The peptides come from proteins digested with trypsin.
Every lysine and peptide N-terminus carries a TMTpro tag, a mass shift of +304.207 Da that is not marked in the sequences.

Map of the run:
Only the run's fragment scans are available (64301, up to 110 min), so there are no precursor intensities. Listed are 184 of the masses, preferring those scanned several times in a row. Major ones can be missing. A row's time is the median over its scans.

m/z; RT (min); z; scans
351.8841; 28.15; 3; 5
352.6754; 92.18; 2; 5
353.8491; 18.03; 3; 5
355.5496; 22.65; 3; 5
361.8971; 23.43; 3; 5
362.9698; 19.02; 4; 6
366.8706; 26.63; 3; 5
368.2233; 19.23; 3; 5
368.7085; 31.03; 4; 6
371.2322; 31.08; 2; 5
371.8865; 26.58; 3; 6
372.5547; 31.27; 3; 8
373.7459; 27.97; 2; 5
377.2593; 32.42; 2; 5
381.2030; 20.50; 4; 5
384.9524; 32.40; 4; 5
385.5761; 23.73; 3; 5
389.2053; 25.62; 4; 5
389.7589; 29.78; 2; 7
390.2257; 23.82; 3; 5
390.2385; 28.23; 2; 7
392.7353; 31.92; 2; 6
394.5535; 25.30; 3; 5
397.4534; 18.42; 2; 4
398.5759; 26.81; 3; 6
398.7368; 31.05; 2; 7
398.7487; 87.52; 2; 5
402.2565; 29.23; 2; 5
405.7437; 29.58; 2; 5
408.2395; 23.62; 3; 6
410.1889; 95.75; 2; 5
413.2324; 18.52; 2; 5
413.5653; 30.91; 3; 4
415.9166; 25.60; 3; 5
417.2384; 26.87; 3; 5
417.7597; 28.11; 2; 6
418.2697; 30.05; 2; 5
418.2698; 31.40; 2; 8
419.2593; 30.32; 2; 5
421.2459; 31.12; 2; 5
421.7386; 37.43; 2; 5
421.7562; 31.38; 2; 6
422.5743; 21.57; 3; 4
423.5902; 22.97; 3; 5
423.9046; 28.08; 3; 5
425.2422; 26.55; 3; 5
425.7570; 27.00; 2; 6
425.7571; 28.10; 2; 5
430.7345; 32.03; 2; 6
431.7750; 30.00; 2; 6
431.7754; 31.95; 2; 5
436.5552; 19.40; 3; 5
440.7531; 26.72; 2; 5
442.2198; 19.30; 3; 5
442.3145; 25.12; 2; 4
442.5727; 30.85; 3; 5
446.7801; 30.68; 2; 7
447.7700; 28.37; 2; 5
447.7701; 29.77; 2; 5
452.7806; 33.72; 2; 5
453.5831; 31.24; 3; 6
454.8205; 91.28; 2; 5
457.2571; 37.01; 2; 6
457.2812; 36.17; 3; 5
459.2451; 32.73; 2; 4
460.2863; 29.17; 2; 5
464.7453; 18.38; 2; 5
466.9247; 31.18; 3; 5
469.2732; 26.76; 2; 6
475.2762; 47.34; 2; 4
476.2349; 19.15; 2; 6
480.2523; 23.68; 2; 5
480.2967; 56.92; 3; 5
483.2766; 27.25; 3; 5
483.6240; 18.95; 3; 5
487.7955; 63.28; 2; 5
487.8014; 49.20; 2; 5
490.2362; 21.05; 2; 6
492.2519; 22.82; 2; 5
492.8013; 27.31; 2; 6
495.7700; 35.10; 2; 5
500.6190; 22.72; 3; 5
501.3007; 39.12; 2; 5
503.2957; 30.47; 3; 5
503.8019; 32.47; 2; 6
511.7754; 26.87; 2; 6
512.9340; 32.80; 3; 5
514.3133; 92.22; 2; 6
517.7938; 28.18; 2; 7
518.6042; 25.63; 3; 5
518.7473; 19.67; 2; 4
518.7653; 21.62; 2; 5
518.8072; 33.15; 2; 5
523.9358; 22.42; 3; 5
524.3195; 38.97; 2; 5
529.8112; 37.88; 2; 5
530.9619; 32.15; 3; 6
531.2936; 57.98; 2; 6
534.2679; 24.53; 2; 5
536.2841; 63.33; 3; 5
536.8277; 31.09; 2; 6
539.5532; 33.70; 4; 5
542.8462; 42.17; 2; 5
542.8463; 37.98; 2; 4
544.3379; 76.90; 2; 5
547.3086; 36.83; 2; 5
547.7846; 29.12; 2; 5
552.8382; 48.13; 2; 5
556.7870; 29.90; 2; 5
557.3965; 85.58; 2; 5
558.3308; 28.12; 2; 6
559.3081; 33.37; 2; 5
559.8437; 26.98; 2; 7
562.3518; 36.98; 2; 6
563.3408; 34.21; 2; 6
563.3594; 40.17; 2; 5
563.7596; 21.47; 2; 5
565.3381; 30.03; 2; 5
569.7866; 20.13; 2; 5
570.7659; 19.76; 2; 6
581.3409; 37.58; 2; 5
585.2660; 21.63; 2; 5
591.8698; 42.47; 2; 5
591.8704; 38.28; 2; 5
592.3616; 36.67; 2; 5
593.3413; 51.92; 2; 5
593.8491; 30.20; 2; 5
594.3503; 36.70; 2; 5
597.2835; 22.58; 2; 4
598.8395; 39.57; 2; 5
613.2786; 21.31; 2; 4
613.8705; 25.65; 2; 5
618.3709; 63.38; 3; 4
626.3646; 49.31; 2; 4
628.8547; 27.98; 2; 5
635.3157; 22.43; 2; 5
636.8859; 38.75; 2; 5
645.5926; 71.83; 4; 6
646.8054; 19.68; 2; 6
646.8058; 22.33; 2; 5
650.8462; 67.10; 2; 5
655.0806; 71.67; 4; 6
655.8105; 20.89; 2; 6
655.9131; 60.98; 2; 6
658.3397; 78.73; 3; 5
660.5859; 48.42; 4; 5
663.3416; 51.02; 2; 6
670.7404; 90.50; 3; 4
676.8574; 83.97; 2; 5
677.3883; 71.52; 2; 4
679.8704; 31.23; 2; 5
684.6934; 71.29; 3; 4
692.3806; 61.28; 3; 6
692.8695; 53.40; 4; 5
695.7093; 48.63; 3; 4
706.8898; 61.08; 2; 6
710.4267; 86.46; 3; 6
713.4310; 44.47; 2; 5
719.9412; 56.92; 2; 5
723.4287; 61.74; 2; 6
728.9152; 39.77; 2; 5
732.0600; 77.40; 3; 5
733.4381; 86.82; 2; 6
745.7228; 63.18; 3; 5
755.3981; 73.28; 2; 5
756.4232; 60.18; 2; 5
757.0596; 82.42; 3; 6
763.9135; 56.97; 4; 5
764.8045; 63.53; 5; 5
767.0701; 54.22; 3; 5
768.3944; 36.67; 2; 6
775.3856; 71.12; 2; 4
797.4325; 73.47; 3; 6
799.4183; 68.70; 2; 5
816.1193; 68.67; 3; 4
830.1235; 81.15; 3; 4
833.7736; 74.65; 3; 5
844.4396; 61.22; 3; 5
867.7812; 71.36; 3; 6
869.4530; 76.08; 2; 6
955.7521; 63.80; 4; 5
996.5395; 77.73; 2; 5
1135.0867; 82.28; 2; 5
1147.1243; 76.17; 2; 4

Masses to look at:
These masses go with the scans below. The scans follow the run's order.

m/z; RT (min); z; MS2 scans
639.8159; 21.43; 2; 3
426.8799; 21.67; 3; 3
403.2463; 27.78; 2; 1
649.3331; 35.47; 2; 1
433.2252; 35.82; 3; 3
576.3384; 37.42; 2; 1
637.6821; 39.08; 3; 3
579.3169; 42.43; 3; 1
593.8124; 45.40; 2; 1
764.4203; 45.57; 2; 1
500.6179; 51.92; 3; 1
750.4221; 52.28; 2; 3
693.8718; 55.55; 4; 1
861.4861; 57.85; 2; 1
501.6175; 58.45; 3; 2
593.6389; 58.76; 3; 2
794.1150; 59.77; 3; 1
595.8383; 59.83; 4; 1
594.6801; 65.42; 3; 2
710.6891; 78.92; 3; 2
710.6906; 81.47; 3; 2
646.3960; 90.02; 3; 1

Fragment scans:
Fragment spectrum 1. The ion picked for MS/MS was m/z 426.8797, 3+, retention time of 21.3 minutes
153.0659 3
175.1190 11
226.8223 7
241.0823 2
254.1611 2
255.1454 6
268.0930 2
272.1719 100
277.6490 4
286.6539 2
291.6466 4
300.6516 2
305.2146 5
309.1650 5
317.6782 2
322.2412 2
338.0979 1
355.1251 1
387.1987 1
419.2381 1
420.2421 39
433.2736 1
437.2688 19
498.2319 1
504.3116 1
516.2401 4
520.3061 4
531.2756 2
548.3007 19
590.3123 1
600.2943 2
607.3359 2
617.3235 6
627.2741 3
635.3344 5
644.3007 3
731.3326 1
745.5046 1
Interpretation: DQSQEDPR (prob. 0.99)
Ions assigned: 175.1190 = y1 +R, 272.1719 = y2 +P, 387.1987 = y3 +D, 516.2401 = y4 +E, 644.3007 = y5 +Q, 731.3326 = y6 +S, 420.2421 = b1 +D, 548.3007 = b2 +Q, 635.3344 = b3 +S, 254.1611 = y2-H2O, 255.1454 = y2-NH3, 498.2319 = y4-H2O, 627.2741 = y5-NH3, 531.2756 = b2-NH3, 617.3235 = b3-H2O, 520.3061 = a2, 607.3359 = a3, 305.2146 = cleaved tag

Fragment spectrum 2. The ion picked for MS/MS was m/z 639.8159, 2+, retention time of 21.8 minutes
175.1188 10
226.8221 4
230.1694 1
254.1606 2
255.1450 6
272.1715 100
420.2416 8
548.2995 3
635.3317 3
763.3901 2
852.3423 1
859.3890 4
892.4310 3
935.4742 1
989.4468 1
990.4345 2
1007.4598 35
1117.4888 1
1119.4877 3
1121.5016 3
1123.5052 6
Same neutral mass as scan 1, at another charge and at about the same time. Shared peaks include scan 1's b1, b2, b3, y1 and y2.
Interpretation: DQSQEDPR (prob. 0.99)
Ions assigned: 175.1188 = y1 +R, 272.1715 = y2 +P, 859.3890 = y7, 420.2416 = b1 +D, 548.2995 = b2 +Q, 635.3317 = b3 +S, 763.3901 = b4 +Q, 892.4310 = b5 +E, 1007.4598 = b6 +D, 254.1606 = y2-H2O, 255.1450 = y2-NH3, 989.4468 = b6-H2O, 990.4345 = b6-NH3

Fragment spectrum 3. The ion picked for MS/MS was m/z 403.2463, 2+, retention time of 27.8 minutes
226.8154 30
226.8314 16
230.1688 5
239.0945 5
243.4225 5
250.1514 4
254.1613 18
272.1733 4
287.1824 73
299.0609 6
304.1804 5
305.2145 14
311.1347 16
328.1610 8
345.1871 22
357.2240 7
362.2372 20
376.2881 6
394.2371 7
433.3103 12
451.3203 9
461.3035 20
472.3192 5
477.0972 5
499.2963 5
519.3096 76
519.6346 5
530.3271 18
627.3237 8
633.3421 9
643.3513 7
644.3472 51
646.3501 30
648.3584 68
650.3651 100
Interpretation: unknown

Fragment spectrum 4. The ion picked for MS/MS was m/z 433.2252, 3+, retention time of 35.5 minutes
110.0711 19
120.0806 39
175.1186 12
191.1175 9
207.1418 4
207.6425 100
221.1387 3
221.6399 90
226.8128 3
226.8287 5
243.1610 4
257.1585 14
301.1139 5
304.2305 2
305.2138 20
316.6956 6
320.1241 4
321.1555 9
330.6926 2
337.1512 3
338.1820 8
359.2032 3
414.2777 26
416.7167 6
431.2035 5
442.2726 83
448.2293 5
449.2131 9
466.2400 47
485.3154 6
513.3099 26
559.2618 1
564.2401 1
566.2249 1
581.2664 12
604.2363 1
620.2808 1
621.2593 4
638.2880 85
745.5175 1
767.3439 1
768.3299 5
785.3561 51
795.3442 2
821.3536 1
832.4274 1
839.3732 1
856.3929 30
Interpretation: HAFGDQYR (prob. 0.99)
Ions assigned: 175.1186 = y1 +R, 338.1820 = y2 +Y, 466.2400 = y3 +Q, 581.2664 = y4 +D, 638.2880 = y5 +G, 785.3561 = y6 +F, 856.3929 = y7 +A, 442.2726 = b1 +H, 221.6399 = b1^2, 513.3099 = b2 +A, 257.1585 = b2^2, 330.6926 = b3^2 +F, 359.2032 = b4^2 +G, 832.4274 = b5 +D, 416.7167 = b5^2, 321.1555 = y2-NH3, 448.2293 = y3-H2O, 449.2131 = y3-NH3, 564.2401 = y4-NH3, 620.2808 = y5-H2O, 621.2593 = y5-NH3, 767.3439 = y6-H2O, 768.3299 = y6-NH3, 839.3732 = y7-NH3, 414.2777 = a1, 485.3154 = a2, 301.1139 = int. GDQ, 320.1241 = int. FGD, 110.0711 = imm(H), 120.0806 = imm(F), 305.2138 = cleaved tag

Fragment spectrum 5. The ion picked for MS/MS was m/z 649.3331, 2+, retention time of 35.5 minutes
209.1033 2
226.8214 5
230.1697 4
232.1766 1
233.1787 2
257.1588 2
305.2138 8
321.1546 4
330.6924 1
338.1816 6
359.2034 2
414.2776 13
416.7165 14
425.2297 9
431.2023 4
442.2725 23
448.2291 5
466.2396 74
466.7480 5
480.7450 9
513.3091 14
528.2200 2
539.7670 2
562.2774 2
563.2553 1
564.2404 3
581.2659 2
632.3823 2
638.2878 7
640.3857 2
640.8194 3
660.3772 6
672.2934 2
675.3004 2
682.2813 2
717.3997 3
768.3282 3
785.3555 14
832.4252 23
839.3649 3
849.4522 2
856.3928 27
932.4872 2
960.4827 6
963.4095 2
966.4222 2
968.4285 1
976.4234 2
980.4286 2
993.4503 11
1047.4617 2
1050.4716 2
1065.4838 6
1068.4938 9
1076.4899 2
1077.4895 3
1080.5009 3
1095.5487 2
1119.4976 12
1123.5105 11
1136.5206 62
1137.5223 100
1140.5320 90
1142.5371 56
Same neutral mass as scan 4, in a different charge state and at about the same time. Shared peaks include scan 4's b5, b5^2, y2, y3, y4, y5, y6 and y7.
Interpretation: HAFGDQYR (prob. 0.99)
Ions assigned: 338.1816 = y2 +YR, 466.2396 = y3 +Q, 581.2659 = y4 +D, 638.2878 = y5 +G, 785.3555 = y6 +F, 856.3928 = y7 +A, 442.2725 = b1 +H, 513.3091 = b2 +A, 660.3772 = b3 +F, 717.3997 = b4 +G, 359.2034 = b4^2, 832.4252 = b5 +D, 416.7165 = b5^2, 960.4827 = b6 +Q, 480.7450 = b6^2, 562.2774 = b7^2 +Y, 321.1546 = y2-NH3, 448.2291 = y3-H2O, 563.2553 = y4-H2O, 564.2404 = y4-NH3, 768.3282 = y6-NH3, 839.3649 = y7-NH3, 414.2776 = a1, 632.3823 = a3, 932.4872 = a6, 640.8194 = prec-NH3^2, 305.2138 = cleaved tag

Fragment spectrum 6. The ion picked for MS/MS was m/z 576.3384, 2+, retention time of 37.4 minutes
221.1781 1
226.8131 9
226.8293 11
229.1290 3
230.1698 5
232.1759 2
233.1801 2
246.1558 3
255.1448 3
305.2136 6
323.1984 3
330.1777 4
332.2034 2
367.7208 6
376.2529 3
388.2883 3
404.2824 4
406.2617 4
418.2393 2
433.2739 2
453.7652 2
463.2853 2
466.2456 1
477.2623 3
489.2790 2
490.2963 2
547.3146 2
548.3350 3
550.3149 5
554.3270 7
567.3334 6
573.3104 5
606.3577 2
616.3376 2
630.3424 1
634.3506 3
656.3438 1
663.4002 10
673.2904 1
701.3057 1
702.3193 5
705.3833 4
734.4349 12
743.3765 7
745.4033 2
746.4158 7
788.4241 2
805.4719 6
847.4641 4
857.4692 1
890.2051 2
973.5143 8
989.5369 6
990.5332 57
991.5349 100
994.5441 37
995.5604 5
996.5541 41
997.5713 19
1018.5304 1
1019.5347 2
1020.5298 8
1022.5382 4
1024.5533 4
Interpretation: TGSLAATAR (prob. 0.90)
Ions assigned: 246.1558 = y2 +AR, 418.2393 = y4 +AT, 489.2790 = y5 +A, 746.4158 = y8 +GSL, 406.2617 = b1 +T, 463.2853 = b2 +G, 550.3149 = b3 +S, 663.4002 = b4 +L, 734.4349 = b5 +A, 805.4719 = b6 +A, 229.1290 = y2-NH3, 330.1777 = y3-NH3, 567.3334 = prec-H2O^2, 305.2136 = cleaved tag
Probably mixed in: AGGGSATLSM(ox)GQAAAR, 3+, precursor 575.97. Ions: 433.2739 = b2, 490.2963 = b3, 547.3146 = b4, 573.3104 = y6, 634.3506 = b5, 705.3833 = b6

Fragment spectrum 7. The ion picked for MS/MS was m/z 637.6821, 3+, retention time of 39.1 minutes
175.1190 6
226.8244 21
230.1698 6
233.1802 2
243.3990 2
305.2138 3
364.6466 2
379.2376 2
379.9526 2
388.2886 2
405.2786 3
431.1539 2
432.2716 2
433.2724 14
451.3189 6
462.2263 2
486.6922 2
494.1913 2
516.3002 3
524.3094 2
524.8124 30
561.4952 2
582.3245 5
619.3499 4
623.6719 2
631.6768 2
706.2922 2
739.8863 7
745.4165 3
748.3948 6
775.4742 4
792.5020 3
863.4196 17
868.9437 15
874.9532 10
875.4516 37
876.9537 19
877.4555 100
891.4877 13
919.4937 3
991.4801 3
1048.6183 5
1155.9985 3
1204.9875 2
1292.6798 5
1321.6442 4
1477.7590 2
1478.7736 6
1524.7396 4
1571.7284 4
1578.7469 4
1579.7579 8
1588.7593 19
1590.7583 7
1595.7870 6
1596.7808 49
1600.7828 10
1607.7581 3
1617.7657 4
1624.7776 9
Interpretation: QWEDQQGQKR (prob. 0.99)
Ions assigned: 175.1190 = y1 +R, 792.5020 = y4 +GQK, 1048.6183 = y6 +QQ, 524.8124 = y6^2, 582.3245 = y7^2 +D, 1292.6798 = y8 +E, 1478.7736 = y9 +W, 739.8863 = y9^2, 433.2724 = b1 +Q, 619.3499 = b2 +W, 748.3948 = b3 +E, 863.4196 = b4 +D, 991.4801 = b5 +Q, 775.4742 = y4-NH3, 516.3002 = y6-NH3^2, 405.2786 = a1, 631.6768 = prec-H2O^3, 431.1539 = int. WED, 305.2138 = cleaved tag

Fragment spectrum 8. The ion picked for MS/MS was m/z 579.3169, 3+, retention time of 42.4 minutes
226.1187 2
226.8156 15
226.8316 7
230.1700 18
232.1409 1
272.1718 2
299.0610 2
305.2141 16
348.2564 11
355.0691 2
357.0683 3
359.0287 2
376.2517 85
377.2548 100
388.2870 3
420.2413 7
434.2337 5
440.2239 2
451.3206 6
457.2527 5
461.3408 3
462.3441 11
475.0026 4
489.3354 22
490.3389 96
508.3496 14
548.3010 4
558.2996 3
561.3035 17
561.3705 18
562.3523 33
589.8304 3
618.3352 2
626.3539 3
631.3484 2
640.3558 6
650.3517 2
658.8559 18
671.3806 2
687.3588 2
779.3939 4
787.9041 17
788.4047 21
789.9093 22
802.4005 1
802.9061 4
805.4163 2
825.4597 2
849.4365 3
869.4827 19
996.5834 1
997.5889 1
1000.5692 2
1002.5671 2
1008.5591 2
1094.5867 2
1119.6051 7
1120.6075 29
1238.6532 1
Interpretation: DQYRPTLTPQGR (prob. 0.90)
Ions assigned: 232.1409 = y2 +GR, 457.2527 = y4 +PQ, 558.2996 = y5 +T, 671.3806 = y6 +L, 869.4827 = y8 +PT, 658.8559 = y11^2 +QYR, 420.2413 = b1 +D, 548.3010 = b2 +Q, 434.2337 = b4^2 +YR, 589.8304 = b7^2 +PTL, 640.3558 = b8^2 +T, 440.2239 = y4-NH3, 1008.5591 = y9-NH3, 650.3517 = y11-NH3^2, 631.3484 = b8-H2O^2, 305.2141 = cleaved tag

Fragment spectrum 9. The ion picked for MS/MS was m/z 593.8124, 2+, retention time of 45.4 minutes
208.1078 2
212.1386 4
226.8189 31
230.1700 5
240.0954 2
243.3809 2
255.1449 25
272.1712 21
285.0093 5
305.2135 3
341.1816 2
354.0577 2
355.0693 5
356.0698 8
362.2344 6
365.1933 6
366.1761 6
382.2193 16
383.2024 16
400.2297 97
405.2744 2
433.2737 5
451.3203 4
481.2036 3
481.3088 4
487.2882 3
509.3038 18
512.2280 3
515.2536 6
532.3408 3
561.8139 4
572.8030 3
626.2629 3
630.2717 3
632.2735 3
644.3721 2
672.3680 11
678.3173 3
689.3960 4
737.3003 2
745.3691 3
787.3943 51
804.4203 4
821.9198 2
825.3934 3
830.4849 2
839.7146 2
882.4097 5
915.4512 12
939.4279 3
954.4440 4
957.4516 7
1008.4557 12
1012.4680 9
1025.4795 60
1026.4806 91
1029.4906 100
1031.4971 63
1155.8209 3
Interpretation: GFYDQPR (prob. 0.98)
Ions assigned: 272.1712 = y2 +PR, 400.2297 = y3 +Q, 515.2536 = y4 +D, 678.3173 = y5 +Y, 825.3934 = y6 +F, 362.2344 = b1 +G, 509.3038 = b2 +F, 672.3680 = b3 +Y, 787.3943 = b4 +D, 915.4512 = b5 +Q, 255.1449 = y2-NH3, 382.2193 = y3-H2O, 383.2024 = y3-NH3, 481.3088 = a2, 644.3721 = a3, 305.2135 = cleaved tag

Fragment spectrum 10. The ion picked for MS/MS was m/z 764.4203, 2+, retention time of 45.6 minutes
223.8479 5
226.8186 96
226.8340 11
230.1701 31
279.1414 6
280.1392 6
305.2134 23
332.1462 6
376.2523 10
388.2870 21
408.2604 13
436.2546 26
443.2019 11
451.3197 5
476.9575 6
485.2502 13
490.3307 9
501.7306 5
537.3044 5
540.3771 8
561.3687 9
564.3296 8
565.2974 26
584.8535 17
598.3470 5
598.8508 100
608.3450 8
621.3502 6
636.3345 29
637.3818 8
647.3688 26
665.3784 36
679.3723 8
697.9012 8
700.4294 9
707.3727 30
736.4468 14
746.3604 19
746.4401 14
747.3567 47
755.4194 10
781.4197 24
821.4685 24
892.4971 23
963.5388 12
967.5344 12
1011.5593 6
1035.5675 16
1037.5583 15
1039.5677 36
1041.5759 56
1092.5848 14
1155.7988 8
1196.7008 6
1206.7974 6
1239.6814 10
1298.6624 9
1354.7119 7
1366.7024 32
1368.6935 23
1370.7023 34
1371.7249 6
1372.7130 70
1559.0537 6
Interpretation: MEAAGKPTD (prob. 0.99)
Ions assigned: 332.1462 = y3 +PTD, 821.4685 = y5 +GK, 892.4971 = y6 +A, 963.5388 = y7 +A, 1092.5848 = y8 +E, 436.2546 = b1 +M, 565.2974 = b2 +E, 636.3345 = b3 +A, 707.3727 = b4 +A, 1196.7008 = b6 +GK, 598.8508 = b6^2, 697.9012 = b8^2 +PT, 746.4401 = y4-H2O, 408.2604 = a1, 537.3044 = a2, 608.3450 = a3, 679.3723 = a4, 755.4194 = prec-H2O^2, 561.3687 = int. AGK, 305.2134 = cleaved tag

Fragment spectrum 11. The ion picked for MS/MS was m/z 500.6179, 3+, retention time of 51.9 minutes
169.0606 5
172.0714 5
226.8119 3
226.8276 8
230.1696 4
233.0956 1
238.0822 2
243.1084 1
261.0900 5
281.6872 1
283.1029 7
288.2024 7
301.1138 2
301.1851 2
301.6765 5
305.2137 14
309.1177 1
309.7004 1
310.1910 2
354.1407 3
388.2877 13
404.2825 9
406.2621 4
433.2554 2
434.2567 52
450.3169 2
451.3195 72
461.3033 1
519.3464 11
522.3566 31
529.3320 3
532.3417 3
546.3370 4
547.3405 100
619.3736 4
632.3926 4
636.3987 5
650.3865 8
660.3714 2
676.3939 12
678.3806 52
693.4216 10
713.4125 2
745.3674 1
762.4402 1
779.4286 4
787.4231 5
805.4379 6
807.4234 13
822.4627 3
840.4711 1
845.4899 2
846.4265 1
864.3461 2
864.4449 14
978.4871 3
Interpretation: ELMEGNAK (prob. 0.99)
Ions assigned: 451.3195 = y1 +K, 522.3566 = y2 +A, 636.3987 = y3 +N, 693.4216 = y4 +G, 822.4627 = y5 +E, 434.2567 = b1 +E, 547.3405 = b2 +L, 678.3806 = b3 +M, 807.4234 = b4 +E, 864.4449 = b5 +G, 978.4871 = b6 +N, 619.3736 = y3-NH3, 310.1910 = y3-NH3^2, 676.3939 = y4-NH3, 805.4379 = y5-NH3, 529.3320 = b2-H2O, 660.3714 = b3-H2O, 846.4265 = b5-H2O, 406.2621 = a1, 519.3464 = a2, 650.3865 = a3, 779.4286 = a4, 172.0714 = int. GN, 233.0956 = int. ME-CO, 243.1084 = int. GNA, 261.0900 = int. ME, 283.1029 = int. EGN-H2O, 301.1138 = int. EGN, 305.2137 = cleaved tag

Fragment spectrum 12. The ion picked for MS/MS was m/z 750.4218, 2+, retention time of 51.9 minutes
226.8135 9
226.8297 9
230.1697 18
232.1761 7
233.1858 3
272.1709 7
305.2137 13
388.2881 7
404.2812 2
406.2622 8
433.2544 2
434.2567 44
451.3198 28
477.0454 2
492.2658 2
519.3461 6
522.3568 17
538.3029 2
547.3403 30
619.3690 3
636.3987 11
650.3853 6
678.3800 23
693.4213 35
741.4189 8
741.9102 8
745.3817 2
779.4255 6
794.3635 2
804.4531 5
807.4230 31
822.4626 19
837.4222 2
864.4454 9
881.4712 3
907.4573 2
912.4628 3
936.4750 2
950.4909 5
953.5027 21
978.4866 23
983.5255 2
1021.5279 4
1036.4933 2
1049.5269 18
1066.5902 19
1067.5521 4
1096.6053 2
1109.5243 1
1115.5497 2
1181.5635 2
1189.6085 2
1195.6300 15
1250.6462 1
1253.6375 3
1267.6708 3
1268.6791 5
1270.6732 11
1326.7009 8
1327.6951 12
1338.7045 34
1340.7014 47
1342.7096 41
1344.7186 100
Same neutral mass as scan 11, in a different charge state and at about the same time. Shared peaks include that scan's b4, b5, b6, y1, y2, y3, y4 and y5.
Interpretation: ELMEGNAK (prob. 0.99)
Ions assigned: 451.3198 = y1 +K, 522.3568 = y2 +A, 636.3987 = y3 +N, 693.4213 = y4 +G, 822.4626 = y5 +E, 953.5027 = y6 +M, 1066.5902 = y7 +L, 434.2567 = b1 +E, 547.3403 = b2 +L, 678.3800 = b3 +M, 807.4230 = b4 +E, 864.4454 = b5 +G, 978.4866 = b6 +N, 1049.5269 = b7 +A, 619.3690 = y3-NH3, 804.4531 = y5-H2O, 936.4750 = y6-NH3, 406.2622 = a1, 519.3461 = a2, 650.3853 = a3, 779.4255 = a4, 950.4909 = a6, 1021.5279 = a7, 741.4189 = prec-H2O^2, 741.9102 = prec-NH3^2, 305.2137 = cleaved tag

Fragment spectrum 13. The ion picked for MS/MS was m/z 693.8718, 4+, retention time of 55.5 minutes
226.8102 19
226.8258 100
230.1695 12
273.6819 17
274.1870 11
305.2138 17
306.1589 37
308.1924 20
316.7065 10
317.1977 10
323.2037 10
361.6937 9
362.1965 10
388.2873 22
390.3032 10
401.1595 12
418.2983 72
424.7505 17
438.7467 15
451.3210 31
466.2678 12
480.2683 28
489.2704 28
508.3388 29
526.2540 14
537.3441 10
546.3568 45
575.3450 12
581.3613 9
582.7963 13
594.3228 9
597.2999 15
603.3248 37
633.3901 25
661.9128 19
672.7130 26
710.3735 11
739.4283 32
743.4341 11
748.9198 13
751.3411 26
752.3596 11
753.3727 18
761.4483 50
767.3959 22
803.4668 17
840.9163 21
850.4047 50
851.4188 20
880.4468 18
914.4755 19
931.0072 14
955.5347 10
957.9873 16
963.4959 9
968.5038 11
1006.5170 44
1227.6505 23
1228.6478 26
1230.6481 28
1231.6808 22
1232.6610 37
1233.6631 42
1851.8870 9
Interpretation: IQSQPSSEDKTIVTQTDMR (prob. 0.99)
Ions assigned: 306.1589 = y2 +MR, 751.3411 = y6, 850.4047 = y7 +V, 963.4959 = y8 +I, 748.9198 = y10^2 +KT, 914.4755 = y13^2 +SED, 957.9873 = y14^2 +S, 1006.5170 = y15^2 +P, 418.2983 = b1 +I, 546.3568 = b2 +Q, 633.3901 = b3 +S, 761.4483 = b4 +Q, 743.4341 = b4-H2O, 390.3032 = a1, 305.2138 = cleaved tag

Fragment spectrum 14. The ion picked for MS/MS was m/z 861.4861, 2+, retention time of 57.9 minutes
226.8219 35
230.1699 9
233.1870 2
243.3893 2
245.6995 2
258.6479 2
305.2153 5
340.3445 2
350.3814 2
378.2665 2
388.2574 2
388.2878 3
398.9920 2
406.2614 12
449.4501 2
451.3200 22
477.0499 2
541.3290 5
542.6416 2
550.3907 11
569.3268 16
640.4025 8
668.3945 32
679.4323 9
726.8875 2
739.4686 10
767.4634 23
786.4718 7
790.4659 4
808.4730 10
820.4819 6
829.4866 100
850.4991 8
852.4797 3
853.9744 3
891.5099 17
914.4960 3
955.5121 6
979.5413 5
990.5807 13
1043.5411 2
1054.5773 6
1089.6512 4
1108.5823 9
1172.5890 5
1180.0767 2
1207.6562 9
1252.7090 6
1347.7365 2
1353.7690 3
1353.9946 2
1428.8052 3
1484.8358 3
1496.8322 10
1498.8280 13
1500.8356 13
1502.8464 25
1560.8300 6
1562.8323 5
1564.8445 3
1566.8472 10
Interpretation: TYVVM(ox)EEVK (prob. 0.99)
Ions assigned: 451.3200 = y1 +K, 550.3907 = y2 +V, 679.4323 = y3 +E, 808.4730 = y4 +E, 955.5121 = y5 +M(ox), 1054.5773 = y6 +V, 406.2614 = b1 +T, 569.3268 = b2 +Y, 668.3945 = b3 +V, 767.4634 = b4 +V, 914.4960 = b5 +M(ox), 1043.5411 = b6 +E, 1172.5890 = b7 +E, 790.4659 = y4-H2O, 891.5099 = y5-CH4SO, 990.5807 = y6-CH4SO, 1089.6512 = y7-CH4SO, 1252.7090 = y8-CH4SO, 850.4991 = b5-CH4SO, 979.5413 = b6-CH4SO, 1108.5823 = b7-CH4SO, 1207.6562 = b8-CH4SO, 378.2665 = a1, 541.3290 = a2, 640.4025 = a3, 739.4686 = a4, 829.4866 = prec-CH4SO^2, 852.4797 = prec-H2O^2, 305.2153 = cleaved tag

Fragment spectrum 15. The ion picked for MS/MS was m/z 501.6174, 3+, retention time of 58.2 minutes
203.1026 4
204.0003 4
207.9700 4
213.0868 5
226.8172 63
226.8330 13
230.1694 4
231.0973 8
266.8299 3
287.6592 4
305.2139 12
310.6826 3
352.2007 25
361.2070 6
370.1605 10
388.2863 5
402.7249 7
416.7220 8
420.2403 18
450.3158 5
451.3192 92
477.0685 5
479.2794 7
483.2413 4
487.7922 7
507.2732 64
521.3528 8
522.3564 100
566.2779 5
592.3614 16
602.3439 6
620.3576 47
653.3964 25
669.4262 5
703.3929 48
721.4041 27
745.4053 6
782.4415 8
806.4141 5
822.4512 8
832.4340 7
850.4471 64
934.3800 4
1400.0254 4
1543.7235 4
Interpretation: DSLTEMAK (prob. 0.99)
Ions assigned: 451.3192 = y1 +K, 522.3564 = y2 +A, 653.3964 = y3 +M, 782.4415 = y4 +E, 420.2403 = b1 +D, 507.2732 = b2 +S, 620.3576 = b3 +L, 721.4041 = b4 +T, 850.4471 = b5 +E, 602.3439 = b3-H2O, 703.3929 = b4-H2O, 832.4340 = b5-H2O, 479.2794 = a2, 592.3614 = a3, 822.4512 = a5, 203.1026 = int. TE-CO, 213.0868 = int. TE-H2O, 231.0973 = int. TE, 305.2139 = cleaved tag

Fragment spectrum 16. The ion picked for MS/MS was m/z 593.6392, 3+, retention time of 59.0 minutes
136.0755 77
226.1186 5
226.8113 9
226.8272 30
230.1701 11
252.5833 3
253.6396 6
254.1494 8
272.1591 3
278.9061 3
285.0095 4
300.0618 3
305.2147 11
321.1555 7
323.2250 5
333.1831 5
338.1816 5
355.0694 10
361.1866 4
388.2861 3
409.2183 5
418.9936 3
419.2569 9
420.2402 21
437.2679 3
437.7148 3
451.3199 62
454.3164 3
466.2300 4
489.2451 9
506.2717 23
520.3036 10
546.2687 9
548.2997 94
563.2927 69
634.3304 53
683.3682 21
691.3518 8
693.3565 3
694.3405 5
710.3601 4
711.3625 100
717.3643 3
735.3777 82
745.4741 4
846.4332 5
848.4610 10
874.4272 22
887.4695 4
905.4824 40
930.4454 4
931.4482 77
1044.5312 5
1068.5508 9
Interpretation: N(deam)QYYGITAGPAYR (prob. 0.75) or NQ(deam)YYGITAGPAYR (prob. 0.25)
Ions assigned (first sequence): 338.1816 = y2 +YR, 409.2183 = y3 +A, 506.2717 = y4 +P, 253.6396 = y4^2, 563.2927 = y5 +G, 634.3304 = y6 +A, 735.3777 = y7 +T, 848.4610 = y8 +I, 905.4824 = y9 +G, 1068.5508 = y10 +Y, 420.2402 = b1 +N(deam), 548.2997 = b2 +Q, 711.3625 = b3 +Y, 874.4272 = b4 +Y, 931.4482 = b5 +G, 1044.5312 = b6 +I, 321.1555 = y2-NH3, 489.2451 = y4-NH3, 546.2687 = y5-NH3, 717.3643 = y7-H2O, 887.4695 = y9-H2O, 693.3565 = b3-H2O, 694.3405 = b3-NH3, 520.3036 = a2, 683.3682 = a3, 846.4332 = a4, 226.1186 = int. AGP, 254.1494 = int. GIT-H2O, 272.1591 = int. GIT, 136.0755 = imm(Y), 305.2147 = cleaved tag

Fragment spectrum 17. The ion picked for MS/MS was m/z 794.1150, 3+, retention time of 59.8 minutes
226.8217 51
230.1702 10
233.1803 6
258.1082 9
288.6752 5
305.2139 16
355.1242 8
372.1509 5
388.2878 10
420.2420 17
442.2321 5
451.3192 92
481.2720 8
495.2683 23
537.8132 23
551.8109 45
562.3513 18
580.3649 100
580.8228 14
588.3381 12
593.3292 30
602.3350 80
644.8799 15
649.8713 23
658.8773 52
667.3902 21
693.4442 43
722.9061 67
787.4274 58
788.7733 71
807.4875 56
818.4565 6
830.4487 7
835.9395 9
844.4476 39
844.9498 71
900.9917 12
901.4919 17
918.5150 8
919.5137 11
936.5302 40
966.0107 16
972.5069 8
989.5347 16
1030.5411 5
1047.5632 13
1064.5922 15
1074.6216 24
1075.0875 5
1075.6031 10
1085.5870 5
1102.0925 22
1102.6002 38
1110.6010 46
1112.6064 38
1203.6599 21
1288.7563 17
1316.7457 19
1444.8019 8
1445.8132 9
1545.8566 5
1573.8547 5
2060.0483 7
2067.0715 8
Interpretation: DRPSGTAITLQENLEK (prob. 0.99)
Ions assigned: 451.3192 = y1 +K, 580.3649 = y2 +E, 693.4442 = y3 +L, 807.4875 = y4 +N, 936.5302 = y5 +E, 1064.5922 = y6 +Q, 420.2420 = b1 +D, 288.6752 = b2^2 +R, 989.5347 = b7, 495.2683 = b7^2, 551.8109 = b8^2 +I, 1203.6599 = b9 +T, 602.3350 = b9^2, 1316.7457 = b10 +L, 658.8773 = b10^2, 1444.8019 = b11 +Q, 722.9061 = b11^2, 1573.8547 = b12 +E, 787.4274 = b12^2, 844.4476 = b13^2 +N, 900.9917 = b14^2 +L, 562.3513 = y2-H2O, 918.5150 = y5-H2O, 1047.5632 = y6-NH3, 580.8228 = y7-NH3^2, 1445.8132 = y10-NH3, 972.5069 = b7-NH3, 1085.5870 = b8-NH3, 593.3292 = b9-H2O^2, 649.8713 = b10-H2O^2, 835.9395 = b13-NH3^2, 1288.7563 = a10, 1545.8566 = a12, 258.1082 = int. QE, 372.1509 = int. QEN, 305.2139 = cleaved tag, 844.9498 = b13^2+i, 901.4919 = b14^2+i

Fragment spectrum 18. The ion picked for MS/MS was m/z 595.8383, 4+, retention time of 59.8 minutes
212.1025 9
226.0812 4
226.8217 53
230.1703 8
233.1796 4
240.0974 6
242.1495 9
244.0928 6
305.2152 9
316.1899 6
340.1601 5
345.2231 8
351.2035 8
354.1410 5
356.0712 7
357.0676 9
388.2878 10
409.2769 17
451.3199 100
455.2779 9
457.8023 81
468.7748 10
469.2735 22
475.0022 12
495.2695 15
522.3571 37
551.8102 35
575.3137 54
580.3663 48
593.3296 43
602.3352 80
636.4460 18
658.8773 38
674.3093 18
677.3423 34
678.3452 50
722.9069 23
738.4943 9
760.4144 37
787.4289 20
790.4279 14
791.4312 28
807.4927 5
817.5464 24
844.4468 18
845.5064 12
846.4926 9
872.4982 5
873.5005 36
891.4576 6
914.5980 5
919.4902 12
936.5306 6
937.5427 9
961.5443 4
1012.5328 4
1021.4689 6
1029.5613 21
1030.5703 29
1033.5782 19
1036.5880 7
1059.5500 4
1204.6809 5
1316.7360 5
The same neutral mass as scan 17, at another charge and at about the same time. Shared peaks include scan 17's b10^2, b11^2, b12^2, b13^2, y1, y2, y4 and y5.
Interpretation: DRPSGTAITLQENLEK (prob. 0.99)
Ions assigned: 451.3199 = y1 +K, 580.3663 = y2 +E, 807.4927 = y4 +NL, 936.5306 = y5 +E, 468.7748 = y5^2, 495.2695 = b7^2, 551.8102 = b8^2 +I, 602.3352 = b9^2 +T, 1316.7360 = b10 +L, 658.8773 = b10^2, 722.9069 = b11^2 +Q, 787.4289 = b12^2 +E, 844.4468 = b13^2 +N, 593.3296 = b9-H2O^2, 305.2152 = cleaved tag

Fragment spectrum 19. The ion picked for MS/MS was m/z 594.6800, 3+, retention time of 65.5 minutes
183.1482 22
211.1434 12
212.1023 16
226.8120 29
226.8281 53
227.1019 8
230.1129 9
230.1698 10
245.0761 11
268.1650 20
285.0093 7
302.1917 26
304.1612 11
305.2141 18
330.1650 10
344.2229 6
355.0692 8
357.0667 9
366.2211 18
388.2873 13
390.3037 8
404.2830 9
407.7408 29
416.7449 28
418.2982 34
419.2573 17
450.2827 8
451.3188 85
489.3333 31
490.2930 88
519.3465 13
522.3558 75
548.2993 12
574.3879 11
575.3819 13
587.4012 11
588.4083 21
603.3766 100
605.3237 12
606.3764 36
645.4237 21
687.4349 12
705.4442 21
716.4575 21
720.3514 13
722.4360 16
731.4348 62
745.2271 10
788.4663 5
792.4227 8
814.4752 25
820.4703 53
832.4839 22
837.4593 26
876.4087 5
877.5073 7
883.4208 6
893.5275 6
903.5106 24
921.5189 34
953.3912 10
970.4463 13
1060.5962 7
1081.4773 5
Interpretation: NAIQTLDEAAK (prob. 0.99)
Ions assigned: 451.3188 = y1 +K, 522.3558 = y2 +A, 722.4360 = y4 +EA, 837.4593 = y5 +D, 419.2573 = b1 +N, 490.2930 = b2 +A, 603.3766 = b3 +I, 731.4348 = b4 +Q, 832.4839 = b5 +T, 1060.5962 = b7 +LD, 814.4752 = b5-H2O, 575.3819 = a3, 330.1650 = int. TLD, 305.2141 = cleaved tag

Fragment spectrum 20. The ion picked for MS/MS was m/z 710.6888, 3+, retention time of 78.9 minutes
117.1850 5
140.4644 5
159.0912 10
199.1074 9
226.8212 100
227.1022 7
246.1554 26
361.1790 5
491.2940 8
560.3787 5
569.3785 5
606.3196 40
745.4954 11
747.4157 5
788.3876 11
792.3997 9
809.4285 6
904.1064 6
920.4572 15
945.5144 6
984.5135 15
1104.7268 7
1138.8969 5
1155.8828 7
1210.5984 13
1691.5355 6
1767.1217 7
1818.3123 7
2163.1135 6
Interpretation: WDWQPEPVNEALN(deam)AR (prob. 0.85) or WDWQPEPVN(deam)EALNAR (prob. 0.10)
Ions assigned (first sequence): 246.1554 = y2 +AR, 361.1790 = y3 +N(deam), 788.3876 = y7, 984.5135 = y9 +PV, 1210.5984 = y11 +PE, 491.2940 = b1 +W, 606.3196 = b2 +D, 792.3997 = b3 +W, 920.4572 = b4 +Q, 199.1074 = int. PE-CO, 227.1022 = int. PE, 159.0912 = imm(W)

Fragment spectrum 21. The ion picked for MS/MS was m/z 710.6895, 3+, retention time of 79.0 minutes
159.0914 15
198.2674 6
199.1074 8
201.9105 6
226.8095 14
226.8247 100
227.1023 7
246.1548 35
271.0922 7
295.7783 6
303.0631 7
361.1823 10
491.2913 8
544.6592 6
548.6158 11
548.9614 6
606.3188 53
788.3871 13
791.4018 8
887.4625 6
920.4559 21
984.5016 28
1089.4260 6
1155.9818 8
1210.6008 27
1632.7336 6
The same precursor as scan 20 and at about the same time. Shared peaks include scan 20's b1, b2, b4, y2, y3, y7, y9 and y11.
Interpretation: WDWQPEPVNEALN(deam)AR (prob. 0.95)
Ions assigned: 246.1548 = y2 +AR, 361.1823 = y3 +N(deam), 788.3871 = y7, 887.4625 = y8 +V, 984.5016 = y9 +P, 1210.6008 = y11 +PE, 491.2913 = b1 +W, 606.3188 = b2 +D, 920.4559 = b4 +WQ, 199.1074 = int. PE-CO, 227.1023 = int. PE, 159.0914 = imm(W)

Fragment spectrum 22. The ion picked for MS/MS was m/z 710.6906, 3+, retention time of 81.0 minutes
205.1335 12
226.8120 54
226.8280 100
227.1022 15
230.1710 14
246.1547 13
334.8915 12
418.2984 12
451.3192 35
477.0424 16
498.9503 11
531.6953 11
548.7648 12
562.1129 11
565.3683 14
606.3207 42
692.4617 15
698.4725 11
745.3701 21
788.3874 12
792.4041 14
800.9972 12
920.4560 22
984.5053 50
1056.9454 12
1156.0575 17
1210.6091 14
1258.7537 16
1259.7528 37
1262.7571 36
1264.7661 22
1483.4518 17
The same precursor as scan 21, but 2 min later. Recurring here: that scan's b2, b4, y2, y7, y9 and y11.
Interpretation: WDWQPEPVNEALN(deam)AR (prob. 0.75) or WDWQPEPVN(deam)EALNAR (prob. 0.10) or other (prob. 0.15)
Ions assigned (first sequence): 246.1547 = y2 +AR, 788.3874 = y7, 984.5053 = y9 +PV, 1210.6091 = y11 +PE, 606.3207 = b2 +WD, 792.4041 = b3 +W, 920.4560 = b4 +Q, 548.7648 = y10-NH3^2

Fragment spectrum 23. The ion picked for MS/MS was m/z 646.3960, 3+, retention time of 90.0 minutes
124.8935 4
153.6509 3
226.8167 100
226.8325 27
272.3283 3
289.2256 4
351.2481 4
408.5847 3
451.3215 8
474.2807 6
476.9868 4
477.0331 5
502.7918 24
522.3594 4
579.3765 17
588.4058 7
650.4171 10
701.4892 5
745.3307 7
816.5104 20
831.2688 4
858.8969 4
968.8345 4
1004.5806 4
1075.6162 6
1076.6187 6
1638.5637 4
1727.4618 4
Interpretation: VLALDMGALVAGAK (prob. 0.99)
Ions assigned: 451.3215 = y1 +K, 522.3594 = y2 +A, 579.3765 = y3 +G, 650.4171 = y4 +A, 474.2807 = y12^3, 588.4058 = b3 +VLA, 701.4892 = b4 +L, 816.5104 = b5 +D, 1004.5806 = b7 +MG, 1075.6162 = b8 +A, 1076.6187 = b8+i

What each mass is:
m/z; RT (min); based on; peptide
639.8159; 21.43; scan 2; DQSQEDPR
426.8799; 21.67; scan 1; DQSQEDPR
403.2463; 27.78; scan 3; unlabelled
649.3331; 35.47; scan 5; HAFGDQYR
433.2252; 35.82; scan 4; HAFGDQYR
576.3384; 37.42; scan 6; TGSLAATAR
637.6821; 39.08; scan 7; QWEDQQGQKR
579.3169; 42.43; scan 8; DQYRPTLTPQGR
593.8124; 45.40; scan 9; GFYDQPR
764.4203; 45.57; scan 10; MEAAGKPTD
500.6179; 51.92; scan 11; ELMEGNAK
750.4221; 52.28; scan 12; ELMEGNAK
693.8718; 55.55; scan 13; IQSQPSSEDKTIVTQTDMR
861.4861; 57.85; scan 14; TYVVM(ox)EEVK
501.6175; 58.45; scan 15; DSLTEMAK
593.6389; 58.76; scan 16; N(deam)QYYGITAGPAYR (site uncertain)
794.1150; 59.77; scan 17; DRPSGTAITLQENLEK
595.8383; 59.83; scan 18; DRPSGTAITLQENLEK
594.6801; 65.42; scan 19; NAIQTLDEAAK
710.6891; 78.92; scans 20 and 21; WDWQPEPVNEALN(deam)AR
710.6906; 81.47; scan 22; WDWQPEPVNEALN(deam)AR (site uncertain)
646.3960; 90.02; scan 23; VLALDMGALVAGAK